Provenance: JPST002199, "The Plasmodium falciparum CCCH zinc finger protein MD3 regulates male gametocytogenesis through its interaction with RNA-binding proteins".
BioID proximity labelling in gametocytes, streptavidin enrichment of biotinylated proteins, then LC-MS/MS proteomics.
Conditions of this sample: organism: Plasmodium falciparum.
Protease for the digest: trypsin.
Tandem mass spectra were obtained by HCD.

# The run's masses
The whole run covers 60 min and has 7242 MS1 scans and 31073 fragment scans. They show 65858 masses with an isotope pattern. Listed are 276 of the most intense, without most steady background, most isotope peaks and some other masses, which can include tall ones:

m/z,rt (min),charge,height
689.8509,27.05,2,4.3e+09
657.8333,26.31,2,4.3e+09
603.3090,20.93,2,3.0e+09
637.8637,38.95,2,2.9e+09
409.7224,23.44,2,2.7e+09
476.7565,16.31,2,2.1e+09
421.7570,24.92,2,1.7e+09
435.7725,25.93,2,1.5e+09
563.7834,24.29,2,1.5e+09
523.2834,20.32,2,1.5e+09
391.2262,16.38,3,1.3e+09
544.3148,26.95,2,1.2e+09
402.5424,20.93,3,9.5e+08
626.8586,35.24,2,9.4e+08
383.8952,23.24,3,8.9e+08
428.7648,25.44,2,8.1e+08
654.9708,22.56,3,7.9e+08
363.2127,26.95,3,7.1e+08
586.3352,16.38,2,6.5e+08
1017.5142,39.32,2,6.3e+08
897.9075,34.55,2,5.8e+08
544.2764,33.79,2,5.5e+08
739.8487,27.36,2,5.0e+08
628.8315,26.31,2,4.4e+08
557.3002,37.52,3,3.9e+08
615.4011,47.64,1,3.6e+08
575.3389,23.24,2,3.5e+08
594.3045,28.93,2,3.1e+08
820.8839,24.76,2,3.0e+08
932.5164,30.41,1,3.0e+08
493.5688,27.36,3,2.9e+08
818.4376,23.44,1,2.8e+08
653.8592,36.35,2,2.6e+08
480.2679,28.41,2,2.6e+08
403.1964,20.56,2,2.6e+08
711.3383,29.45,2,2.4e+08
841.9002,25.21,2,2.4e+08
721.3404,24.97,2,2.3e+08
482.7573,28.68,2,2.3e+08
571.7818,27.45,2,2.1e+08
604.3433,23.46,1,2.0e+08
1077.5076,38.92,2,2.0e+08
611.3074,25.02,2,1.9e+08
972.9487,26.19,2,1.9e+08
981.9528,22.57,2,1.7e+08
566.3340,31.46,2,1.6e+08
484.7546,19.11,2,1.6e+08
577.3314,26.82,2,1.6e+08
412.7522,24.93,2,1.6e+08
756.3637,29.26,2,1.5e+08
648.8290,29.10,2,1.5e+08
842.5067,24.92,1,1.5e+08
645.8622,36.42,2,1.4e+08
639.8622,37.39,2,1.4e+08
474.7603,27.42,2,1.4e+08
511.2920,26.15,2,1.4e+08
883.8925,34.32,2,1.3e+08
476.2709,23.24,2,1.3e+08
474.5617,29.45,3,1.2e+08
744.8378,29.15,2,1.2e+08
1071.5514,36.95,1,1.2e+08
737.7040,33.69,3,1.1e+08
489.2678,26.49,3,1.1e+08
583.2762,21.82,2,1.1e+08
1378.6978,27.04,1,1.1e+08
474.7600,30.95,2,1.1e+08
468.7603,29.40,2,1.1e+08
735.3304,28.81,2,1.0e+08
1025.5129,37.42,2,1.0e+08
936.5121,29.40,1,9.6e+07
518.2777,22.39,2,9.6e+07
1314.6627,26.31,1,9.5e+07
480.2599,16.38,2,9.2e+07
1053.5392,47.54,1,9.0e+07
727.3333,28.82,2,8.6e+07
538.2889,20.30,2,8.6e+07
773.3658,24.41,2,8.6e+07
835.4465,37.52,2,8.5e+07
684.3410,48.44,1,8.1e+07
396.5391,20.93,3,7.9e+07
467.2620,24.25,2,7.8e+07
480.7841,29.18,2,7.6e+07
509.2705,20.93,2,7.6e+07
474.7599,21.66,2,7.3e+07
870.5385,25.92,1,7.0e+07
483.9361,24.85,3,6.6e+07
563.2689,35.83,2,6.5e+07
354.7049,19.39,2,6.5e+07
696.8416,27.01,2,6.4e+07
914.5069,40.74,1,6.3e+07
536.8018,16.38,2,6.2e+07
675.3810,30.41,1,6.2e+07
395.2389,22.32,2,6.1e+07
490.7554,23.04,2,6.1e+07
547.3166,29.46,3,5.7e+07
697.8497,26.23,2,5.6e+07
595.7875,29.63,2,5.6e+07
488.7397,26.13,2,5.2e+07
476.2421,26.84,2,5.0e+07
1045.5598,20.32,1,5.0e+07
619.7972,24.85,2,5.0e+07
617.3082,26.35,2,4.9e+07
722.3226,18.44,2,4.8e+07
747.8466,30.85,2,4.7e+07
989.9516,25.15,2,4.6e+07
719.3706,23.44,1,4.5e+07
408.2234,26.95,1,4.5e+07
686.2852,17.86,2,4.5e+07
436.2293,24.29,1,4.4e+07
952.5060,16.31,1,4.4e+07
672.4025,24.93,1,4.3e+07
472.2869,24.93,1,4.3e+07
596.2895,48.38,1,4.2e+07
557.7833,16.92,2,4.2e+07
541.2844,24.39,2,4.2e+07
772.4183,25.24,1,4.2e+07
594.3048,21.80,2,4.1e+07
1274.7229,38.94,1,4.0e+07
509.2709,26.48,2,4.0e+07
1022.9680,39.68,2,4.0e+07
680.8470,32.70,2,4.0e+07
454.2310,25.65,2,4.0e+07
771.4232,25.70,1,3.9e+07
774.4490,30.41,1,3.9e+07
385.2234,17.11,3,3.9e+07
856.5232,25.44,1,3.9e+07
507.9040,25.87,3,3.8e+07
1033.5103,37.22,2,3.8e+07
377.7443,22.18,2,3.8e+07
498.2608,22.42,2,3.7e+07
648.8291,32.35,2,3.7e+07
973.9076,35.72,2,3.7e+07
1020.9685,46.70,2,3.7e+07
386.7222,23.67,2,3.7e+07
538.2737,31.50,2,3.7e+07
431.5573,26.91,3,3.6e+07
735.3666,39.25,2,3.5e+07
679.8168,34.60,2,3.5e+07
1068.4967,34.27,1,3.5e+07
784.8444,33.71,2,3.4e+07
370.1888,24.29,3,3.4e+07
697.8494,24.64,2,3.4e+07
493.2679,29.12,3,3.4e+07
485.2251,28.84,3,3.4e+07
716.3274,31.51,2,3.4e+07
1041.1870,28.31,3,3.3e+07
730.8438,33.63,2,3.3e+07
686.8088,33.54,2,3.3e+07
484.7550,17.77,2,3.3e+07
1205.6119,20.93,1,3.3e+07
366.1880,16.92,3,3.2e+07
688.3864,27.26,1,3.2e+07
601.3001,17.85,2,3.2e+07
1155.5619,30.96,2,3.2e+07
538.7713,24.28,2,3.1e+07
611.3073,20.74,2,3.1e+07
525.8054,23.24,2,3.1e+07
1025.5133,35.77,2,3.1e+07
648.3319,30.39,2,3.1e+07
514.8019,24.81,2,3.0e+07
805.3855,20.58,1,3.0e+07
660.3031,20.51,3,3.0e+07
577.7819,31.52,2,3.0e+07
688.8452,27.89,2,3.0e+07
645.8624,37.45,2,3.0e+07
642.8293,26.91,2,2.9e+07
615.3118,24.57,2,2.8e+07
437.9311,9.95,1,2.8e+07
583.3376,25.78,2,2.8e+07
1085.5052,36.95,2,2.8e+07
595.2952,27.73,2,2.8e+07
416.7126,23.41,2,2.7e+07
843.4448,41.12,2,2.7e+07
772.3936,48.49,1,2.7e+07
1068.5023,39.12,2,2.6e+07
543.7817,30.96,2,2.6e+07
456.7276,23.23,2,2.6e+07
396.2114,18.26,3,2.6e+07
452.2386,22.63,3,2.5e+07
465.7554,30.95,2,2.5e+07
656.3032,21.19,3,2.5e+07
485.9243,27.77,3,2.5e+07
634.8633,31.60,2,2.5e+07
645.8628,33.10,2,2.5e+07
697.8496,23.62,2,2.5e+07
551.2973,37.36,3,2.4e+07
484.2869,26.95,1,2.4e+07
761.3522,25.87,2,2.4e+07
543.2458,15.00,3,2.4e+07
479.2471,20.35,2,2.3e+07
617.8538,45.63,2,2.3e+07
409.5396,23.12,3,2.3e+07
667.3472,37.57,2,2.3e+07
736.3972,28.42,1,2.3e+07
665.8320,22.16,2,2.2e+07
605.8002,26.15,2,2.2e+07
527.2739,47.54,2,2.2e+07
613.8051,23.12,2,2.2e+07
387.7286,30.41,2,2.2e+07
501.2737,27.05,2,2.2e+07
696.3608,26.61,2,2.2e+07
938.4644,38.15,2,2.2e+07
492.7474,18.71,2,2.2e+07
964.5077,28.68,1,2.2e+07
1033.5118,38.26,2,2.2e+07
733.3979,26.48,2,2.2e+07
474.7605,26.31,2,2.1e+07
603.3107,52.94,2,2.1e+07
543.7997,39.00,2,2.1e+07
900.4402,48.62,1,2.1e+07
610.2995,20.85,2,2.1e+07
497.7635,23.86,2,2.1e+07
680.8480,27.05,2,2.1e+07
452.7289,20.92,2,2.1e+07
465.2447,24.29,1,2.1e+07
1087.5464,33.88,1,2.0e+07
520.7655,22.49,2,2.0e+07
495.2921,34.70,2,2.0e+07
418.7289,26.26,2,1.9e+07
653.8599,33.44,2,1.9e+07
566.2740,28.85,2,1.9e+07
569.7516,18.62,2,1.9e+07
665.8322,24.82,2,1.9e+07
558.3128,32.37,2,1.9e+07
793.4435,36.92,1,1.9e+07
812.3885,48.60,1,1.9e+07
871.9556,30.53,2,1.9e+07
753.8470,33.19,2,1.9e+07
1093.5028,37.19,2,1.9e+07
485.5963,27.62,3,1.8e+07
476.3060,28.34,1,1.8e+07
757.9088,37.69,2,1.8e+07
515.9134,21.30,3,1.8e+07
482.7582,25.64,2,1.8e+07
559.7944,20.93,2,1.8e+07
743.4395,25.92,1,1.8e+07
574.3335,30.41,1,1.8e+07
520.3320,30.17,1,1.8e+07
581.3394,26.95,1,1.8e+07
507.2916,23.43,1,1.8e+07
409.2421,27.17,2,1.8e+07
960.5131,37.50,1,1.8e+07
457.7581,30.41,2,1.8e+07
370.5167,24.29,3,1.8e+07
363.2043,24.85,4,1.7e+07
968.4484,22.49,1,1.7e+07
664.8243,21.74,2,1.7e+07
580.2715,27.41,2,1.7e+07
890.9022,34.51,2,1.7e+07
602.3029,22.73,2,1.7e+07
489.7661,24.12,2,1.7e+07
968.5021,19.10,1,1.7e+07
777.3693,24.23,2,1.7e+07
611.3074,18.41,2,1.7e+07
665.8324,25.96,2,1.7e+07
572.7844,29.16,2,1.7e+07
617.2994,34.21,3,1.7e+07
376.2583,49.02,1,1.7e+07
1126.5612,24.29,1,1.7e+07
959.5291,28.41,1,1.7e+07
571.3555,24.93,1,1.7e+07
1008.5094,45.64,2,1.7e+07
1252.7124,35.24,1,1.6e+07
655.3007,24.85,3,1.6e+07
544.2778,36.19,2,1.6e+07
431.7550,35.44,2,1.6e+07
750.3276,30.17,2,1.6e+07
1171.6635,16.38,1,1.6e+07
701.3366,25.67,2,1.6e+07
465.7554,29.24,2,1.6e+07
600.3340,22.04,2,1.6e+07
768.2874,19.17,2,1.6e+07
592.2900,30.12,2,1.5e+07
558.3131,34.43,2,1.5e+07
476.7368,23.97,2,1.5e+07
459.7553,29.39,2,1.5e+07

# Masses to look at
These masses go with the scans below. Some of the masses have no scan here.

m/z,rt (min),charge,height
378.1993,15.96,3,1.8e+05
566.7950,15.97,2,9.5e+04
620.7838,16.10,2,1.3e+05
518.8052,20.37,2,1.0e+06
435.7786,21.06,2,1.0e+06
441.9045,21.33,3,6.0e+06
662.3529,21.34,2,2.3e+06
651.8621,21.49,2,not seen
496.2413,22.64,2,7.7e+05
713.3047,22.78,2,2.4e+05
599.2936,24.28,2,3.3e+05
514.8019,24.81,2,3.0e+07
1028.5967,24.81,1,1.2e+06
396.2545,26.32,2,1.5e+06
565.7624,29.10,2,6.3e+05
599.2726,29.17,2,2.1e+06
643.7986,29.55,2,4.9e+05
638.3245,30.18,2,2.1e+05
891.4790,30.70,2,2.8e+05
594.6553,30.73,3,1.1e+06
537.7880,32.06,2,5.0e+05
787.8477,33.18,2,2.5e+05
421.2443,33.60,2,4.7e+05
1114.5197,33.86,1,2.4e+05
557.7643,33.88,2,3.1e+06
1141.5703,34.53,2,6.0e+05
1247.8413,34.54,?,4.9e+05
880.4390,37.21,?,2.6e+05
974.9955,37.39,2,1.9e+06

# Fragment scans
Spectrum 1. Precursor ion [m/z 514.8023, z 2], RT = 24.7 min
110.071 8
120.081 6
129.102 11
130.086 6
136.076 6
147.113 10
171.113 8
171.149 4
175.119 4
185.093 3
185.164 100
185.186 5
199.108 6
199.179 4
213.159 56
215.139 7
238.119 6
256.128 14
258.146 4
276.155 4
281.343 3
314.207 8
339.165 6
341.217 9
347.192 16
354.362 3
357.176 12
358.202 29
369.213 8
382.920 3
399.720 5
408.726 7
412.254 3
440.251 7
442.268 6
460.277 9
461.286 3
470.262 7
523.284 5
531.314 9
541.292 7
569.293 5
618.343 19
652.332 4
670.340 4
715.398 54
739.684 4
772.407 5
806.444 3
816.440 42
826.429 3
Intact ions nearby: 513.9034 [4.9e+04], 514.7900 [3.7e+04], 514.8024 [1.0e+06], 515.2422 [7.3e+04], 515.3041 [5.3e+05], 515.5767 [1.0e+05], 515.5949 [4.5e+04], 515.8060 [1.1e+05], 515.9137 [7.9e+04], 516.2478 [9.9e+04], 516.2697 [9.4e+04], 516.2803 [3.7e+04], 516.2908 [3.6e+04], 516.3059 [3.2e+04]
Rank 1: VITPSAIAEK
Confidence in the match: 99%
Peak assignments:
y1-18: 129.102
y1-17: 130.086
y1: 147.113
internal TP-28: 171.113
internal PS: 185.093
a2: 185.164
internal TP: 199.108
b2: 213.159
internal IT: 215.139
internal PSA-18: 238.119
internal PSA: 256.128
y2-18: 258.146
y2: 276.155
b3: 314.207
y3: 347.192
internal TPSA: 357.176
y7(2+): 358.202
internal PSAI: 369.213
y8-18(2+): 399.720
y8(2+): 408.726
internal PSAIA: 440.251
y4-18: 442.268
y4: 460.277
y4 M+1: 461.286
y5: 531.314
internal PSAIAE: 569.293
y6: 618.343
y7: 715.398
y8: 816.440

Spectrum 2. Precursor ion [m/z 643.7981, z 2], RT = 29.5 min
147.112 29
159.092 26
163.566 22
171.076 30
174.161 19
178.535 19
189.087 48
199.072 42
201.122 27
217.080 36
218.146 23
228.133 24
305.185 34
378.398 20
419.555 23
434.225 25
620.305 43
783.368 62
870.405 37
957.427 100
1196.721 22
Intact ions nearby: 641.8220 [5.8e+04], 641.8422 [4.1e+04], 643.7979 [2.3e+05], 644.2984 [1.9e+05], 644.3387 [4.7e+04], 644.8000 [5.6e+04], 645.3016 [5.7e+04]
Rank 1: ESLSSYWESAK
Confidence in the match: 99%
Peak assignments:
y1: 147.112
imm W: 159.092
a2: 189.087
b2-18: 199.072
y2-17: 201.122
b2: 217.080
y2: 218.146
y3: 305.185
y4: 434.225
y5: 620.305
y6: 783.368
y7: 870.405
y8: 957.427

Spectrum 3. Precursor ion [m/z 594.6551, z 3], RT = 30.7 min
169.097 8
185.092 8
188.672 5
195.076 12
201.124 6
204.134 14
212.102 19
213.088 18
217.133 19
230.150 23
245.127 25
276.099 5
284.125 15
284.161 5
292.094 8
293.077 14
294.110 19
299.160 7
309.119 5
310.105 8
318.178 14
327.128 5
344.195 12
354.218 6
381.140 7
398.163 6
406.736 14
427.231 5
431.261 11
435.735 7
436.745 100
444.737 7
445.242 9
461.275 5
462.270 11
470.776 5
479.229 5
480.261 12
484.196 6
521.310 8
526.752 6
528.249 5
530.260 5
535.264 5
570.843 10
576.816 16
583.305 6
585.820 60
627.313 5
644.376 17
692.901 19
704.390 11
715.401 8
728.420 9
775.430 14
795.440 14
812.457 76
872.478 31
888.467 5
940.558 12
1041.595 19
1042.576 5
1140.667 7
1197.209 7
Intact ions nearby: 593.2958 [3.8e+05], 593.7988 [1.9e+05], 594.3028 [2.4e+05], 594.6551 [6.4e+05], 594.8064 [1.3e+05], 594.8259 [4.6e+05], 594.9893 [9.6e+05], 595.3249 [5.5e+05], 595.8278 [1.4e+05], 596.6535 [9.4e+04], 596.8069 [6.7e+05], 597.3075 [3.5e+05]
Rank 1: NPDAPFVTKPGNILNGK
Confidence in the match: 99%
Peak assignments:
b2-17: 195.076
y2: 204.134
b2: 212.102
internal PDA: 284.125
b3-18: 309.119
b3-17: 310.105
y3: 318.178
b3: 327.128
internal PFV: 344.195
b4-17: 381.140
b4: 398.163
y8(2+): 406.736
y4: 431.261
internal PFVT: 445.242
y9-17(2+): 462.270
y9(2+): 470.776
y10(2+): 521.310
internal PDAPF: 528.249
y11(2+): 570.843
internal PDAPFV: 627.313
y12(2+): 644.376
y13(2+): 692.901
y7: 715.401
y14(2+): 728.420
y8-17: 795.440
y8: 812.457
y9: 940.558
y10: 1041.595
y11: 1140.667

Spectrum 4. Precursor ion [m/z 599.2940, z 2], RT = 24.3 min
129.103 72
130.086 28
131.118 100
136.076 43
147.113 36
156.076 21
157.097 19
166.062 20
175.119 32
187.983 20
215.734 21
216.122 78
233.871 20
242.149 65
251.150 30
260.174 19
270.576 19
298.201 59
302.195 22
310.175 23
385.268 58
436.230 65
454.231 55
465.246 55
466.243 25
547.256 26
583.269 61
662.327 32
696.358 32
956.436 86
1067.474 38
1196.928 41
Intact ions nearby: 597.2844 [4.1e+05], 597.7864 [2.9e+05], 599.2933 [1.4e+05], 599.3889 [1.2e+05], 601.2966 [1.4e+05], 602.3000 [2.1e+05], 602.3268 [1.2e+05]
Rank 1: LQEMIEGSYK
Confidence in the match: 99%
Peak assignments:
y1-18: 129.103
y1-17: 130.086
imm Y: 136.076
y1: 147.113
b2: 242.149
y2: 310.175
y4: 454.231
y5: 583.269
y6: 696.358
y8: 956.436
y9-17: 1067.474

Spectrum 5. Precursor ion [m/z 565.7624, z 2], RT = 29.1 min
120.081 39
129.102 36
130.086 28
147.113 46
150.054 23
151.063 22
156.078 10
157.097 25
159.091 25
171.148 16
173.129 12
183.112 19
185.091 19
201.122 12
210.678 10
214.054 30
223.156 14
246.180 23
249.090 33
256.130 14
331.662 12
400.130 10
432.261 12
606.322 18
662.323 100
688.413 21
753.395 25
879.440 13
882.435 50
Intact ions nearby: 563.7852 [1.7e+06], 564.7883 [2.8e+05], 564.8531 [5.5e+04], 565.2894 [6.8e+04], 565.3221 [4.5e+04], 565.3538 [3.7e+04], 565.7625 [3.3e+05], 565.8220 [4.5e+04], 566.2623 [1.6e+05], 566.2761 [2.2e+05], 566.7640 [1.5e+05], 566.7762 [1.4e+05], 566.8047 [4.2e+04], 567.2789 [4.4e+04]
Rank 1: TM(+15.99)EFSSWVK
Confidence in the match: 99%
Peak assignments:
imm F: 120.081
y1-18: 129.102
y1-17: 130.086
y1: 147.113
imm W: 159.091
b2-64: 185.091
y2: 246.180
b2: 249.090
y3: 432.261
y5: 606.322
y6: 753.395
y7: 882.435

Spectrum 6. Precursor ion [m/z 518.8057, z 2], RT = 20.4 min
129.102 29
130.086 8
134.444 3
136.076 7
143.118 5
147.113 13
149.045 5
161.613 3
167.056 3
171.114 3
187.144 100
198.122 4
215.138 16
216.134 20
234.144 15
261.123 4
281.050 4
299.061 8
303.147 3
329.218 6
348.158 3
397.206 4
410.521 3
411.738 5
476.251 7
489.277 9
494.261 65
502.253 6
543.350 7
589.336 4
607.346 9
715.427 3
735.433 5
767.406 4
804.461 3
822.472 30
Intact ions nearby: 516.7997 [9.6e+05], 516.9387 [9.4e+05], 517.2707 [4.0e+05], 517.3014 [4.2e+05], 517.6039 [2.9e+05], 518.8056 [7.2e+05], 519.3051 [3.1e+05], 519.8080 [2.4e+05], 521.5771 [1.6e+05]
Rank 1: TLSKIPYSK
Confidence in the match: 99%
Peak assignments:
y1-18: 129.102
y1-17: 130.086
imm Y: 136.076
y1: 147.113
a2: 187.144
b2: 215.138
y2-18: 216.134
y2: 234.144
internal PY: 261.123
internal LSK: 329.218
internal PYS: 348.158
y3: 397.206
y7(2+): 411.738
y4-18: 476.251
y4: 494.261
b5: 543.350
y5-18: 589.336
y5: 607.346
y6: 735.433
y7-18: 804.461
y7: 822.472

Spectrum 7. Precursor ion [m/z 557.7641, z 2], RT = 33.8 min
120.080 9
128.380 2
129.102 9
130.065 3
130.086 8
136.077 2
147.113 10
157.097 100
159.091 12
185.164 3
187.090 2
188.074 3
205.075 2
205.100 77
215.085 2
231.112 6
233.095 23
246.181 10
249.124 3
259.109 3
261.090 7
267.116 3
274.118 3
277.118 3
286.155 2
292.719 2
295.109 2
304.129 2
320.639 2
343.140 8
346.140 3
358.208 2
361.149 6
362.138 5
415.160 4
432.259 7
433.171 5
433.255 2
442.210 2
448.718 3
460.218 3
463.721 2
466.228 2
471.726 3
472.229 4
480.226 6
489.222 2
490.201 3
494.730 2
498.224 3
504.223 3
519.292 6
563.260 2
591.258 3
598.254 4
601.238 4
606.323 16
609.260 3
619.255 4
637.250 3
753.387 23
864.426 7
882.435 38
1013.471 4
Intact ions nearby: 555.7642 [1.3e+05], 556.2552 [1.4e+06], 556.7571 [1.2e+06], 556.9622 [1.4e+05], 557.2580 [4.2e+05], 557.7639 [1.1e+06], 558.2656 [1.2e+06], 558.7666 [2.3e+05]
Against scan 5, this peptide measures about 16.00 Da lighter. Recurring here: scan 5's y1, y2, y3, y5, y6 and y7. Shifted by that mass: scan 5's b2 to 233.095.
Rank 1: TMEFSSWVK
Confidence in the match: 99%
Peak assignments:
imm F: 120.080
y1-18: 129.102
y1-17: 130.086
y1: 147.113
imm W: 159.091
a2: 205.100
b2-18: 215.085
b2: 233.095
y2: 246.181
internal EF-28: 249.124
internal EF-18: 259.109
internal ME: 261.090
internal SW: 274.118
internal EF: 277.118
internal WV: 286.155
internal SSW-18: 343.140
internal SSW: 361.149
b3: 362.138
y3: 432.259
y3 M+1: 433.255
internal SSWV: 460.218
y4: 519.292
y5: 606.323
y6: 753.387
y7-18: 864.426
y7: 882.435
y8: 1013.471

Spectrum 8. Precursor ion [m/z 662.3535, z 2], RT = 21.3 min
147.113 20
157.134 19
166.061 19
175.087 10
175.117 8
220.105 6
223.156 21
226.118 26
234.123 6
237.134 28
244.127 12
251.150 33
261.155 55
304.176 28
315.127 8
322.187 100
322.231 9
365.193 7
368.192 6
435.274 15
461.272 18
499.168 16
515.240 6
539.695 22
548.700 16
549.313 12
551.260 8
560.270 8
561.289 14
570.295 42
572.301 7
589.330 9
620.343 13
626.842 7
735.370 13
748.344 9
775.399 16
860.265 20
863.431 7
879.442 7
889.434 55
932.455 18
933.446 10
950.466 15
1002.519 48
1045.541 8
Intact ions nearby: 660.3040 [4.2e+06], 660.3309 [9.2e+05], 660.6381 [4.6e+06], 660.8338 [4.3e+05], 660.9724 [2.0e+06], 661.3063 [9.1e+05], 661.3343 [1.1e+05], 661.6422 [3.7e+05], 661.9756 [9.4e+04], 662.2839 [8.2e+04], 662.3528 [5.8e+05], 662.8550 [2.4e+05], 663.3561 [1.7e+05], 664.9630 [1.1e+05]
Rank 1: ALHLNADQSINK
Confidence in the match: 99%
Peak assignments:
y1: 147.113
a2: 157.134
internal LH-28: 223.156
y2-17: 244.127
internal LH: 251.150
y2: 261.155
b3-18: 304.176
internal ADQ: 315.127
b3: 322.187
internal HLN: 365.193
b7(2+): 368.192
b4: 435.274
y4: 461.272
b5: 549.313
y10-18(2+): 561.289
y10(2+): 570.295
y5-17: 572.301
y5: 589.330
b6: 620.343
y11(2+): 626.842
b7: 735.370
y7: 775.399
b8: 863.431
y8: 889.434
b9-18: 932.455
b9-17: 933.446
b9: 950.466
y9: 1002.519
b10-18: 1045.541

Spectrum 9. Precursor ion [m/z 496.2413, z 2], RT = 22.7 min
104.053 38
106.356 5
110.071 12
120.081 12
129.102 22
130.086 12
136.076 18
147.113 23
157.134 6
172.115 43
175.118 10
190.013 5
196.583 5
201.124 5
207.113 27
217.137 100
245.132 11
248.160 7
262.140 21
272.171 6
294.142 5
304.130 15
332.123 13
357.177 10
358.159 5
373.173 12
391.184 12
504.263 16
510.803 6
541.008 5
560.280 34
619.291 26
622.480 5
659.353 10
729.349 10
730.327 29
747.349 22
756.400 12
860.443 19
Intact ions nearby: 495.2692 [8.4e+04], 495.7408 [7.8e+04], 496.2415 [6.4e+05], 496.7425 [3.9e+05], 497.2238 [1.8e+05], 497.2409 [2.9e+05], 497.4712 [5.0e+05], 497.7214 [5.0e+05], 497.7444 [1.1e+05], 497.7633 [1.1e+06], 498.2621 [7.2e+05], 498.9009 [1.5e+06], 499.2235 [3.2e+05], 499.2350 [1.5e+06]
Rank 1: MLQDLEDK
Confidence in the match: 99%
Peak assignments:
imm M: 104.053
y1-18: 129.102
y1-17: 130.086
y1: 147.113
a2: 217.137
b2: 245.132
y2: 262.140
internal LQD: 357.177
internal DLE: 358.159
y3-18: 373.173
y3: 391.184
y4: 504.263
y5: 619.291
y6-18: 729.349
b6: 730.327
y6: 747.349
y7: 860.443

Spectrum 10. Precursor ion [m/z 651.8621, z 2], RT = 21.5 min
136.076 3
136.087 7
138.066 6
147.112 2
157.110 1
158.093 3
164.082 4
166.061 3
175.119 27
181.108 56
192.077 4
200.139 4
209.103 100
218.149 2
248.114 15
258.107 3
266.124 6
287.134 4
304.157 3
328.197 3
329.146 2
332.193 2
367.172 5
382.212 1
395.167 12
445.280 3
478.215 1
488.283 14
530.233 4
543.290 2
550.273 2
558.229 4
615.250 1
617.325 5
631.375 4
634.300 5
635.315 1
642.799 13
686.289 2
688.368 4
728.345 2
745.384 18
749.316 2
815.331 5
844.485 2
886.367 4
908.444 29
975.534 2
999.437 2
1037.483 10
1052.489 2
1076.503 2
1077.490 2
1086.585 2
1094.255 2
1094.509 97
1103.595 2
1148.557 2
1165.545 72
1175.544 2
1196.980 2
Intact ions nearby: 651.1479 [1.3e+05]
Rank 1: AKQMNVSVINAK
Confidence in the match: 90%
Peak assignments:
y1: 147.112
b2: 200.139
y2: 218.149
b3: 328.197
y3: 332.193
y4: 445.280
b10(2+): 543.290
y6: 631.375
y8: 844.485
y9: 975.534
y10: 1103.595

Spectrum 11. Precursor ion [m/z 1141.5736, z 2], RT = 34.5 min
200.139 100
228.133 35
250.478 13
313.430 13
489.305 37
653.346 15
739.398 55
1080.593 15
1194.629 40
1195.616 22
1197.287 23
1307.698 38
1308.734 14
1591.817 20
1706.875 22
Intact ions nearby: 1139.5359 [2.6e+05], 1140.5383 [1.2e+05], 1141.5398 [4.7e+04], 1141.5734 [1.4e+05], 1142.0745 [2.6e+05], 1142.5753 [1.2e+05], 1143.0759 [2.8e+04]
Rank 1: NIYDANGNLINNNISYTQLK
Confidence in the match: 90%
Peak assignments:
a2: 200.139
b2: 228.133
y4: 489.305
y6: 739.398
y9: 1080.593
y10: 1194.629
y10 M+1: 1195.616
y11: 1307.698
y14: 1591.817

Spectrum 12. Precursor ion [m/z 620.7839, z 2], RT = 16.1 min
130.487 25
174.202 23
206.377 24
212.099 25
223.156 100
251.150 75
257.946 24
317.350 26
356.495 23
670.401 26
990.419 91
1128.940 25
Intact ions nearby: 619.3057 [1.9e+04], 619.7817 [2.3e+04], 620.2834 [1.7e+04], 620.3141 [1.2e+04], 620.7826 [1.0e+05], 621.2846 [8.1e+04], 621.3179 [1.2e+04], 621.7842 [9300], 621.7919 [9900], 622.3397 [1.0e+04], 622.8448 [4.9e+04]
Rank 1: HLPNEEENMK
Confidence in the match: 60%
Peak assignments:
internal PN: 212.099
a2: 223.156
b2: 251.150
y8: 990.419

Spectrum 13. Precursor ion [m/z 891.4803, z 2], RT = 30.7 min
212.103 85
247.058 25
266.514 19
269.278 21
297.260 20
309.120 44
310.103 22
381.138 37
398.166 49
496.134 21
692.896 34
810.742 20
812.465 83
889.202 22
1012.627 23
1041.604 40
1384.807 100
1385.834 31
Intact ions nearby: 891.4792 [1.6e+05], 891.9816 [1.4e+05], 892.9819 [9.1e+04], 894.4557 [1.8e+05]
Same neutral mass as scan 3, in a different charge state and at about the same time. Shared peaks include that scan's b2, b4, y8, y10 and y13(2+).
Rank 1: NPDAPFVTKPGNILNGK
Confidence in the match: 90%
Peak assignments:
b2: 212.103
b3-18: 309.120
b3-17: 310.103
b4-17: 381.138
b4: 398.166
y13(2+): 692.896
y8: 812.465
y10: 1041.604
y13: 1384.807

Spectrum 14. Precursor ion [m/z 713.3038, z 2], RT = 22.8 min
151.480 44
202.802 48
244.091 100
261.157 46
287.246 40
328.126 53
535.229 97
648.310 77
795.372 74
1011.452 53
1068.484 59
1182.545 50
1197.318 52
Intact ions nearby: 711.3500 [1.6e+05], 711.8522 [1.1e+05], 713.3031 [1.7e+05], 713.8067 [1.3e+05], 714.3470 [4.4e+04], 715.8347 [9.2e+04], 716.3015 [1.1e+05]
Rank 1: DQNGESFLC(+57.02)NNK
Confidence in the match: 99%
Peak assignments:
b2: 244.091
y2: 261.157
y4: 535.229
y5: 648.310
y6: 795.372
y8: 1011.452
y9: 1068.484
y10: 1182.545

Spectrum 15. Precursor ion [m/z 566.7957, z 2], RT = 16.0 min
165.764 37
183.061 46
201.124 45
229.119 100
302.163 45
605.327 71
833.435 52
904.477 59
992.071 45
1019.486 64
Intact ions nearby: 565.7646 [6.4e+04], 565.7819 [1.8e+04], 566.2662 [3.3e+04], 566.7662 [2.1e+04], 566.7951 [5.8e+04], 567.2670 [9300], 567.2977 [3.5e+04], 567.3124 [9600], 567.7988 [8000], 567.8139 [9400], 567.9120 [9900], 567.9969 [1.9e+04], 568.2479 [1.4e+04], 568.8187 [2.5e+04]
Rank 1: IDADISENKK
Confidence in the match: 90%
Peak assignments:
a2: 201.124
b2: 229.119
y5: 605.327
y7: 833.435
y8: 904.477

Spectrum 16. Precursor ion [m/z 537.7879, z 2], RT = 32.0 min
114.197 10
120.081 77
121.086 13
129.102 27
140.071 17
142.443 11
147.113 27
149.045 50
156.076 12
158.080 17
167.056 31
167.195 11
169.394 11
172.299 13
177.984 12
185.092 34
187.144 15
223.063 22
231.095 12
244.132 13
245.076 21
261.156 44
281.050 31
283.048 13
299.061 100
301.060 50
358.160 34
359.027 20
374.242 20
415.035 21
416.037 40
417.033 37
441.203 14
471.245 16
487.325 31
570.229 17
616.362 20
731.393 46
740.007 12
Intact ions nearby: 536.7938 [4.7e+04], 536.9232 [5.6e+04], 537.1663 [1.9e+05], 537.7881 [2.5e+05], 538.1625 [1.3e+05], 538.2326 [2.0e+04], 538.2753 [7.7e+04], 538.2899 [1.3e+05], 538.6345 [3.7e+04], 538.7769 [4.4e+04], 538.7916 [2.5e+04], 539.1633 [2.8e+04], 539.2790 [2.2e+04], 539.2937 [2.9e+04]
Rank 1: ETLDELLNK
Confidence in the match: 99%
Peak assignments:
y1-18: 129.102
y1: 147.113
b2: 231.095
y2-17: 244.132
y2: 261.156
internal LDE: 358.160
y3: 374.242
b4-18: 441.203
internal LDEL: 471.245
y4: 487.325
y5: 616.362
y6: 731.393

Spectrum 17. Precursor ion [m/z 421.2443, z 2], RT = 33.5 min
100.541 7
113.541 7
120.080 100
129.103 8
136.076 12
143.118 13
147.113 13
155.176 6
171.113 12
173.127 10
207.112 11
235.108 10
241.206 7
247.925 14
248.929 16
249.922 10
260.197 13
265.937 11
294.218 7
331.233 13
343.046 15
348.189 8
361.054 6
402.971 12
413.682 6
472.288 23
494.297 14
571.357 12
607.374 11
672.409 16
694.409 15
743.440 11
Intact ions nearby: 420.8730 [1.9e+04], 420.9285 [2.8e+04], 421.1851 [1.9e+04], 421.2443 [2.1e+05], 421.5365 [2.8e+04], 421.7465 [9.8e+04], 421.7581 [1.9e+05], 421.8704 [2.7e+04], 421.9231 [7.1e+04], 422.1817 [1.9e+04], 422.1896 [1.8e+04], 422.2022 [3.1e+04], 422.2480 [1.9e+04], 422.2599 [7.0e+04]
Rank 1: FSIYALK
Confidence in the match: 99%
Peak assignments:
imm F: 120.080
y1-18: 129.103
imm Y: 136.076
y1: 147.113
a2: 207.112
b2: 235.108
y2: 260.197
y3: 331.233
b3: 348.189
y4: 494.297
y5: 607.374
y6: 694.409

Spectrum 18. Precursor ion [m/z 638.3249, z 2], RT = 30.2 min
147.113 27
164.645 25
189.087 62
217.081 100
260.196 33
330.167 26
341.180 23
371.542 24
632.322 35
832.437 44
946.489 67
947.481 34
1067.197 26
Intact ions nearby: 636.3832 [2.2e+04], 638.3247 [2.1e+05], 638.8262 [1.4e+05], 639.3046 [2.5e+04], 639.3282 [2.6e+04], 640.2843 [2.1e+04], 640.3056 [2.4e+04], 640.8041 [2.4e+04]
Rank 1: SEINSIENELK
Confidence in the match: 99%
Peak assignments:
y1: 147.113
a2: 189.087
b2: 217.081
y2: 260.196
b3: 330.167
y5: 632.322
y7: 832.437
y8: 946.489
y8 M+1: 947.481

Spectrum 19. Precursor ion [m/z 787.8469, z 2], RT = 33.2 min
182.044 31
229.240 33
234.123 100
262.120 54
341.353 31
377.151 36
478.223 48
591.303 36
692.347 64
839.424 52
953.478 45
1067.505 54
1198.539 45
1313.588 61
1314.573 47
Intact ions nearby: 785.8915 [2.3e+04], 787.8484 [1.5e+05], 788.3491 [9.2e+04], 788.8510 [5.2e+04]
Rank 1: NFDMNNFTISSER
Confidence in the match: 99%
Peak assignments:
a2: 234.123
b2: 262.120
b3: 377.151
y4: 478.223
y5: 591.303
y6: 692.347
y7: 839.424
y8: 953.478
y9: 1067.505
y10: 1198.539
y11: 1313.588
y11 M+1: 1314.573

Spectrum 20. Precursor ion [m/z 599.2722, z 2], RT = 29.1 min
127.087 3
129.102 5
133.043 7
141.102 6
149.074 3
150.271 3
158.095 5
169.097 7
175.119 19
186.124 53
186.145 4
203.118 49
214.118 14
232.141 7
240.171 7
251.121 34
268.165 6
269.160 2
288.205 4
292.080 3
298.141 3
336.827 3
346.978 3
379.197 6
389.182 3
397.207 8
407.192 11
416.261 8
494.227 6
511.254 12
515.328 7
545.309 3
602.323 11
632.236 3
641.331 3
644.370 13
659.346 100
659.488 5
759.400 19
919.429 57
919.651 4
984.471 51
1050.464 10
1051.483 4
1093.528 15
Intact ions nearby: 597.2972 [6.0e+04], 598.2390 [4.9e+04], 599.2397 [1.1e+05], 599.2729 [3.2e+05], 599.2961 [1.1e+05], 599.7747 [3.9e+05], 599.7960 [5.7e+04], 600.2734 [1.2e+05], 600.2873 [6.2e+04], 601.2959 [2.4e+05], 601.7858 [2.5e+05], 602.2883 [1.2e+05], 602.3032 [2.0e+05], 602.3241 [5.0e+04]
Rank 1: FMC(+57.02)DENLIR
Confidence in the match: 99%
Peak assignments:
imm C(cam): 133.043
y1-17: 158.095
y1: 175.119
a2: 251.121
y2: 288.205
y4: 515.328
y5: 644.370
y6: 759.400
y7: 919.429
y8: 1050.464
y8 M+1: 1051.483

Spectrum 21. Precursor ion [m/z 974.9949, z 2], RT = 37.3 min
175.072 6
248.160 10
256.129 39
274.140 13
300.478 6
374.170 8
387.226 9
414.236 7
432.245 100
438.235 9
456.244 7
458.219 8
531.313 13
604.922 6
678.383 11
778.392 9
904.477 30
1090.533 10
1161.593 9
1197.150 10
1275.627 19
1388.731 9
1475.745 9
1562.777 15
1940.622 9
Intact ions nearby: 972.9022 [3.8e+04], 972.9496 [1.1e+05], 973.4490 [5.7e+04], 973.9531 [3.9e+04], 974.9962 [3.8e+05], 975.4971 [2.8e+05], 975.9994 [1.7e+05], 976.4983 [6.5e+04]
Rank 1: SSVLSSLNADAPEFVPSTK
Confidence in the match: 99%
Peak assignments:
b2: 175.072
y2: 248.160
b3-18: 256.129
b3: 274.140
internal PEF: 374.170
b4: 387.226
y4-18: 414.236
y4: 432.245
b5-18: 456.244
y5: 531.313
y6: 678.383
y8: 904.477
y10: 1090.533
y11: 1161.593
y12: 1275.627
y13: 1388.731
y14: 1475.745
y15: 1562.777

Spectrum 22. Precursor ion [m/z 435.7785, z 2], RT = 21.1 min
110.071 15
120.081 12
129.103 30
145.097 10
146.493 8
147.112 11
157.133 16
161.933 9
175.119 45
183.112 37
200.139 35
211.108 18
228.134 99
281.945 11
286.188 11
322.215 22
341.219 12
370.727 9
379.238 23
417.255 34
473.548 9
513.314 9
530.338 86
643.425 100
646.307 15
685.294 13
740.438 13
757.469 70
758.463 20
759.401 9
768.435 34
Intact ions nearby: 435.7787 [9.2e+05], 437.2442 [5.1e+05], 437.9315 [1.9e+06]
Rank 1: LNILNKR
Confidence in the match: 90%
Peak assignments:
y1: 175.119
a2: 200.139
b2-17: 211.108
b2: 228.134
y2-17: 286.188
y5(2+): 322.215
b3: 341.219
y6-17(2+): 370.727
y6(2+): 379.238
y3: 417.255
y4-17: 513.314
y4: 530.338
y5: 643.425
y6-17: 740.438
y6: 757.469
y6 M+1: 758.463

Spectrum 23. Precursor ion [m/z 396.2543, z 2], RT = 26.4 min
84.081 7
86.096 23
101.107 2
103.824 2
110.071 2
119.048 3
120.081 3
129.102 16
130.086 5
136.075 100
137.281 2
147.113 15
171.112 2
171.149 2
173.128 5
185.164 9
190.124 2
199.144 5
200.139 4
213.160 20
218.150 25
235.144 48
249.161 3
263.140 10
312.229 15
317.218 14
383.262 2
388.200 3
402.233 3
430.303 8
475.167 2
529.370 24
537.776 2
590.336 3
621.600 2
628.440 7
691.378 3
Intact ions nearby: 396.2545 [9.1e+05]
Rank 1: YVVLVAK
Confidence in the match: 85%
Runners-up: YVVIVAK (prob. 15%)
Mass alone cannot separate the I and L versions.
Peak assignments for the leading candidate:
imm K-17: 84.081
imm L/I: 86.096
imm K: 101.107
y1-18: 129.102
y1-17: 130.086
imm Y: 136.075
y1: 147.113
internal VA: 171.112
internal VV-28: 171.149
internal VL-28: 185.164
internal VV: 199.144
y2-18: 200.139
internal VL: 213.160
y2: 218.150
a2: 235.144
b2: 263.140
internal VVL: 312.229
y3: 317.218
internal VLVA: 383.262
y4: 430.303
y5: 529.370
y6: 628.440

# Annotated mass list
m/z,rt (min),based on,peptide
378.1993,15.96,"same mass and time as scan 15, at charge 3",IDADISENKK
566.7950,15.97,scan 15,IDADISENKK
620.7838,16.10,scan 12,HLPNEEENMK (uncertain)
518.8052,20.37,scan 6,TLSKIPYSK
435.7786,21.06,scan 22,LNILNKR
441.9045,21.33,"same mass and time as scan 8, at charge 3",ALHLNADQSINK
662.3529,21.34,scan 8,ALHLNADQSINK
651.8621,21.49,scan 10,AKQMNVSVINAK
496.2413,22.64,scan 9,MLQDLEDK
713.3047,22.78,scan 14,DQNGESFLC(+57.02)NNK
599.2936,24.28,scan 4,LQEMIEGSYK
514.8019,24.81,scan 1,VITPSAIAEK
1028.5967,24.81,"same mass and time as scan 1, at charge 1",VITPSAIAEK
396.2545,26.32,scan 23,YVVLVAK
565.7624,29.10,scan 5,TM(+15.99)EFSSWVK
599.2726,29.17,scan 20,FMC(+57.02)DENLIR
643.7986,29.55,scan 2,ESLSSYWESAK
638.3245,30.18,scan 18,SEINSIENELK
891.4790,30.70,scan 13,NPDAPFVTKPGNILNGK
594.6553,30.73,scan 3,NPDAPFVTKPGNILNGK
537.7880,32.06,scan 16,ETLDELLNK
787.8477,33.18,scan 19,NFDMNNFTISSER
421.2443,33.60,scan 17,FSIYALK
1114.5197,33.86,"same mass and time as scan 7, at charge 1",TMEFSSWVK
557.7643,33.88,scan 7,TMEFSSWVK
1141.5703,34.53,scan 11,NIYDANGNLINNNISYTQLK
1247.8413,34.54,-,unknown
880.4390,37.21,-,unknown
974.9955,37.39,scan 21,SSVLSSLNADAPEFVPSTK